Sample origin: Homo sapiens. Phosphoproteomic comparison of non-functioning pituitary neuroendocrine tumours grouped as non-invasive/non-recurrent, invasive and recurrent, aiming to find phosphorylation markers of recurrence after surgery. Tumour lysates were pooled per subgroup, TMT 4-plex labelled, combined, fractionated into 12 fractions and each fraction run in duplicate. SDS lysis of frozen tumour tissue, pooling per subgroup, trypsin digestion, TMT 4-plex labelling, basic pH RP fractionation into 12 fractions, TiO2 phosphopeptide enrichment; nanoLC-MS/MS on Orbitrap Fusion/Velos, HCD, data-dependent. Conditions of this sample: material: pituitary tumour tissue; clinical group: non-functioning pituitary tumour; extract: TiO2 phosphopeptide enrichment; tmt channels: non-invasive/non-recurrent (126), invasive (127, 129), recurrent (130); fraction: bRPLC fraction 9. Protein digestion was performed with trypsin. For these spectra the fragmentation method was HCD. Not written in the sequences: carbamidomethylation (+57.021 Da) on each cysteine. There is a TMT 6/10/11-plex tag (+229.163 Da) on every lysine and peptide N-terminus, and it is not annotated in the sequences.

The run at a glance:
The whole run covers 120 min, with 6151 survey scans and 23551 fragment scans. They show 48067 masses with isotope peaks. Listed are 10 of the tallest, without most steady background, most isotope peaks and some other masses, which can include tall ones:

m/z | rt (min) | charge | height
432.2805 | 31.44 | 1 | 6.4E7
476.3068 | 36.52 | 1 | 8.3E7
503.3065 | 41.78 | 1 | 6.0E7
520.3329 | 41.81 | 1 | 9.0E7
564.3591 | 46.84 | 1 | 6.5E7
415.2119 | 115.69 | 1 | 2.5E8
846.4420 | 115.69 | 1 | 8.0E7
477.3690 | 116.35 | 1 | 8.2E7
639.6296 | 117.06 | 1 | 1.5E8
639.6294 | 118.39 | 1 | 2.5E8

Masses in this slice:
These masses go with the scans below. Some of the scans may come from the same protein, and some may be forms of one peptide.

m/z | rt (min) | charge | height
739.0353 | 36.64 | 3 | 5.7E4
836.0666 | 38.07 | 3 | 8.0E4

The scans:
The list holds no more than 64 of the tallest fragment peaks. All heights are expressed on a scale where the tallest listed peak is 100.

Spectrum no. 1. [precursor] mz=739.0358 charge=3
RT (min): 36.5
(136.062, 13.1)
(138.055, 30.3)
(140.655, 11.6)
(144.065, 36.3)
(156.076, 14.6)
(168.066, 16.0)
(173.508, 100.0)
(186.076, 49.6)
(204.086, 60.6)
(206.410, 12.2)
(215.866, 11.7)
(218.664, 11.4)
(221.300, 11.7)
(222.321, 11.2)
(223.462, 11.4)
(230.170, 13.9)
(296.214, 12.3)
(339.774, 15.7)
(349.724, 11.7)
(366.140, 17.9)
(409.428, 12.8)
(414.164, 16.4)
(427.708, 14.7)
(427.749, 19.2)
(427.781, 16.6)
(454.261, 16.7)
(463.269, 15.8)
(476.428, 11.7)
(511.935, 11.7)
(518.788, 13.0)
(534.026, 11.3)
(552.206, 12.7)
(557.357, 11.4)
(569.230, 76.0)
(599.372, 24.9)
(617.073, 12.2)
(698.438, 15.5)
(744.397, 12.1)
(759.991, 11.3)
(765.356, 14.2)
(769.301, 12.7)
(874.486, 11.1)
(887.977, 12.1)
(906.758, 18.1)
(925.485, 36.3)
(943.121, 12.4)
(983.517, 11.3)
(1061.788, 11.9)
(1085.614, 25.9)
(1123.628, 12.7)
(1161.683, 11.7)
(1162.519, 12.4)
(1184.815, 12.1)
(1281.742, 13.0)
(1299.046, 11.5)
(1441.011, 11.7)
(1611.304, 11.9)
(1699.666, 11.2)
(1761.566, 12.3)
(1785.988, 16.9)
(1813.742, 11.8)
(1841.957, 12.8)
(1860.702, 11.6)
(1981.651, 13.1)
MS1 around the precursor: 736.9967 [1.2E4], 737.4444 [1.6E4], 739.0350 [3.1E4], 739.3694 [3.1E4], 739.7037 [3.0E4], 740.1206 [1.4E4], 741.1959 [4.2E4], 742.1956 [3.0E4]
Labelled peaks: no assignments
Peptide matches: no reliable match

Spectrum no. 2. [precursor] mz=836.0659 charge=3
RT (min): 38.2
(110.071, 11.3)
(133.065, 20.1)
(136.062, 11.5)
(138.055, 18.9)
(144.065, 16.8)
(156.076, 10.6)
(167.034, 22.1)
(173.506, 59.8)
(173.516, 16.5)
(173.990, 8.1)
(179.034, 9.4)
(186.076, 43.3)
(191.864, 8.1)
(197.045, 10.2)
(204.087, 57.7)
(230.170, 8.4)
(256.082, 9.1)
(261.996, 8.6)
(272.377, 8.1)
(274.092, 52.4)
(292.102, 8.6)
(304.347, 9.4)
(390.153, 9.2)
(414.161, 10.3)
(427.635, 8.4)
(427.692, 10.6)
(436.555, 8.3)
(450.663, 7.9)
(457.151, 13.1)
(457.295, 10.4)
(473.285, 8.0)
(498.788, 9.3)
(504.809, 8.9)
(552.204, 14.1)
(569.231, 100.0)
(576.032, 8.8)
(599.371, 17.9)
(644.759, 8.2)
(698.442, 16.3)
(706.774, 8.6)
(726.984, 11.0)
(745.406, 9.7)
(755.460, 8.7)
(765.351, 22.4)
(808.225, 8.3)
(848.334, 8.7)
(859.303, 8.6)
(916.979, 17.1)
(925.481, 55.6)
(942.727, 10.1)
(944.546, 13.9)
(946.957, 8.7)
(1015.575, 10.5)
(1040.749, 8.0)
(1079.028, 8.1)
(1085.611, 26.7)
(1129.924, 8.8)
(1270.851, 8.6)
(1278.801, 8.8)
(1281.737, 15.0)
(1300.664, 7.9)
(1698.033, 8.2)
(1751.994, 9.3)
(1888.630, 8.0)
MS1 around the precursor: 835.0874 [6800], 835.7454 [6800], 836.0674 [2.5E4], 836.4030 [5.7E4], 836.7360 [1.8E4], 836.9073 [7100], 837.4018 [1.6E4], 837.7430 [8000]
Labelled peaks: y1 +H (156.076), y5 (569.231), y7 +PV (765.351), b2 +VQ (457.295), b4 +AA (599.371), b5 +V (698.442), b6 +G (755.460), b10 (1085.611), b12 +PV (1281.737), y5-NH3 (552.204), HexNAc fragment oxonium (138.055), HexNAc fragment oxonium (144.065), HexNAc-H2O oxonium (186.076), HexNAc oxonium (204.087), NeuAc-H2O oxonium (274.092), NeuAc oxonium (292.102), Y0(2+) (925.481), internal PSDN (414.161), H immonium (110.071), cleaved tag (230.170)
Peptide matches: {"VQAAVGTSAAPVPSDNH, carrying O-linked sugar of composition HexNAc1Hex1NeuAc1 (+656.228 Da) at an undetermined site": 0.90}
From: Apolipoprotein E (APOE, P02649)

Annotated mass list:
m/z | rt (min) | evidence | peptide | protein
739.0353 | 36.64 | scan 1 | no label | -
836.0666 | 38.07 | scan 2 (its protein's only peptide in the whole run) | VQAAVGTSAAPVPSDNH, carrying O-linked sugar of composition HexNAc1Hex1NeuAc1 (+656.228 Da) at an undetermined site | APOE (rests on one peptide)